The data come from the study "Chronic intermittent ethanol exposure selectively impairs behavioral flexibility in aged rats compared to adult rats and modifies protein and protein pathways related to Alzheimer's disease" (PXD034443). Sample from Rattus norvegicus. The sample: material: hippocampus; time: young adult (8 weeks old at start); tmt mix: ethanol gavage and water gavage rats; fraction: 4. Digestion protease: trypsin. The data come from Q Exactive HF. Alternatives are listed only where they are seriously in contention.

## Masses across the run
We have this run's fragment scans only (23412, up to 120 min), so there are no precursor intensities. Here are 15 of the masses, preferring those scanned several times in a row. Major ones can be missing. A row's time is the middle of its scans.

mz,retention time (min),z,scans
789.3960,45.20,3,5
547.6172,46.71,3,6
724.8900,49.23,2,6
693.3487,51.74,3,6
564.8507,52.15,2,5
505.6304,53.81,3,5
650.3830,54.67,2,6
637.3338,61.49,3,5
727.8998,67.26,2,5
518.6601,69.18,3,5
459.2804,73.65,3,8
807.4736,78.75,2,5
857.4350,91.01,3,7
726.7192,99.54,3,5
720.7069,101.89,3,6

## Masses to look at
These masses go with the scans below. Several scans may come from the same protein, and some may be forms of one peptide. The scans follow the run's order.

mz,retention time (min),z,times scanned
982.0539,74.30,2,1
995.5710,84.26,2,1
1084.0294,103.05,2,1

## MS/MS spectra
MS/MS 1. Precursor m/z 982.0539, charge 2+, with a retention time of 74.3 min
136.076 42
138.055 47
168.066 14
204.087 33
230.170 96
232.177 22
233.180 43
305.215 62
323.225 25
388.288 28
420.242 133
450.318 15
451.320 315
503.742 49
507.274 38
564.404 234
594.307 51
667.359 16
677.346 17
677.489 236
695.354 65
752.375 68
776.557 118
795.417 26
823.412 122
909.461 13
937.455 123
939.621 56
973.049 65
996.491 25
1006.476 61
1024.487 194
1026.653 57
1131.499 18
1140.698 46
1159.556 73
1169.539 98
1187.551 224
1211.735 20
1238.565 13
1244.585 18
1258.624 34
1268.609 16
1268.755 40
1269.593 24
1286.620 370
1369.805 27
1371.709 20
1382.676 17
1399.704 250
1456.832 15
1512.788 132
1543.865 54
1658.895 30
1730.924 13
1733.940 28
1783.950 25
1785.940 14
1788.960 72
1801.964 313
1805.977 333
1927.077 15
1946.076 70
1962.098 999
Peptide call: (+304.21)-DSSTGANSYVIIK(+304.21)
Probability correct: 99%
Assignments: 451.320 is y1 | 564.404 is y2 | 677.489 is y3 | 776.557 is y4 | 939.621 is y5 | 1026.653 is y6 | 1140.698 is y7 | 1211.735 is y8 | 1268.755 is y9 | 1369.805 is y10 | 1456.832 is y11 | 1543.865 is y12 | 420.242 is b1 | 507.274 is b2 | 594.307 is b3 | 695.354 is b4 | 752.375 is b5 | 823.412 is b6 | 937.455 is b7 | 1024.487 is b8 | 1187.551 is b9 | 1286.620 is b10 | 1399.704 is b11 | 1512.788 is b12 | 677.346 is b4-H2O | 1006.476 is b8-H2O | 1169.539 is b9-H2O | 1268.609 is b10-H2O | 1269.593 is b10-NH3 | 1382.676 is b11-NH3 | 667.359 is a4 | 795.417 is a6 | 909.461 is a7 | 996.491 is a8 | 1159.556 is a9 | 1258.624 is a10 | 1371.709 is a11 | 973.049 is precursor-H2O++ | 136.076 is imm(Y) | 305.215 is tag ion

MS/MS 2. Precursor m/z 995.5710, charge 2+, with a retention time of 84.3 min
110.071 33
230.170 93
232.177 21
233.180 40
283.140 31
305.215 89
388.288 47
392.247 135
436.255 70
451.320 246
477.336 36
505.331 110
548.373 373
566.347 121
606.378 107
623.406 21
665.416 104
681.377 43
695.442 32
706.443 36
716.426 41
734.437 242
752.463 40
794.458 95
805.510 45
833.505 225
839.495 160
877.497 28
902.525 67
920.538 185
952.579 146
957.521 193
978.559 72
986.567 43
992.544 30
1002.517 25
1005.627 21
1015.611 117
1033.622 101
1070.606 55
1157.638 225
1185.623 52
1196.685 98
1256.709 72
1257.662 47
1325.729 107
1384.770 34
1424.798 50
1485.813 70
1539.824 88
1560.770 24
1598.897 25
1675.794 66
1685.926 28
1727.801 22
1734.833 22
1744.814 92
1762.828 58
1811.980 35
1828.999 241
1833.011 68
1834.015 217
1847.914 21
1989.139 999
Peptide call: (+304.21)-SITQVSIYEVDK(+304.21)
Probability correct: 99%
Assignments: 451.320 is y1 | 566.347 is y2 | 665.416 is y3 | 794.458 is y4 | 957.521 is y5 | 1070.606 is y6 | 1157.638 is y7 | 1256.709 is y8 | 1384.770 is y9 | 1485.813 is y10 | 1598.897 is y11 | 392.247 is b1 | 505.331 is b2 | 606.378 is b3 | 734.437 is b4 | 833.505 is b5 | 920.538 is b6 | 1033.622 is b7 | 1196.685 is b8 | 1325.729 is b9 | 1424.798 is b10 | 1539.824 is b11 | 716.426 is b4-H2O | 902.525 is b6-H2O | 1015.611 is b7-H2O | 477.336 is a2 | 706.443 is a4 | 805.510 is a5 | 1005.627 is a7 | 986.567 is precursor-H2O++ | 305.215 is tag ion

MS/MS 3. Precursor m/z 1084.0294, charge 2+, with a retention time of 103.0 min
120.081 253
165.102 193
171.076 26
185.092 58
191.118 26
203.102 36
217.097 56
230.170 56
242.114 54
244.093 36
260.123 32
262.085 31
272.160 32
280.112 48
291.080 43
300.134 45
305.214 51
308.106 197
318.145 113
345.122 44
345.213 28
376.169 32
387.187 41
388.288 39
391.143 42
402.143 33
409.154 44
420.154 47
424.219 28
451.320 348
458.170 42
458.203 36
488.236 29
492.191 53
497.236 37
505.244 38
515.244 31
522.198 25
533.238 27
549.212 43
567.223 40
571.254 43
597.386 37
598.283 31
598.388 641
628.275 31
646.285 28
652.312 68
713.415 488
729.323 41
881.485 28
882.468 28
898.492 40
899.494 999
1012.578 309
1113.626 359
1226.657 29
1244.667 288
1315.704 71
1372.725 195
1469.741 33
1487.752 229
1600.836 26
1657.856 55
Peptide call: FC(+57.02)TTGIDGAMTIWDFK(+304.21)
Probability correct: 99%
Assignments: 451.320 is y1 | 598.388 is y2 | 713.415 is y3 | 899.494 is y4 | 1012.578 is y5 | 1113.626 is y6 | 1244.667 is y7 | 1315.704 is y8 | 1372.725 is y9 | 1487.752 is y10 | 1600.836 is y11 | 1657.856 is y12 | 308.106 is b2 | 409.154 is b3 | 567.223 is b5 | 881.485 is y4-H2O | 882.468 is y4-NH3 | 1226.657 is y7-H2O | 1469.741 is y10-H2O | 391.143 is b3-H2O | 492.191 is b4-H2O | 549.212 is b5-H2O | 280.112 is a2 | 185.092 is internal TT-H2O | 203.102 is internal TT | 242.114 is internal TTG-H2O | 244.093 is internal DGA | 260.123 is internal TTG | 262.085 is internal C(+57.02)T | 272.160 is internal TGI | 387.187 is internal TGID | 420.154 is internal C(+57.02)TTG | 120.081 is imm(F) | 305.214 is tag ion

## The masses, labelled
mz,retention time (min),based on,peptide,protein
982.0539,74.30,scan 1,(+304.21)-DSSTGANSYVIIK(+304.21),Capn5
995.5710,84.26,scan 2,(+304.21)-SITQVSIYEVDK(+304.21),Arpc1a
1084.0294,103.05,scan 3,FC(+57.02)TTGIDGAMTIWDFK(+304.21),Arpc1a

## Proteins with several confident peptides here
- Scans 2 and 3: 2 peptides of Actin-related protein 2/3 complex subunit 1A (Arpc1a, Q99PD4). These scans cover residues 326-337 and 343-358 of its 370 residues.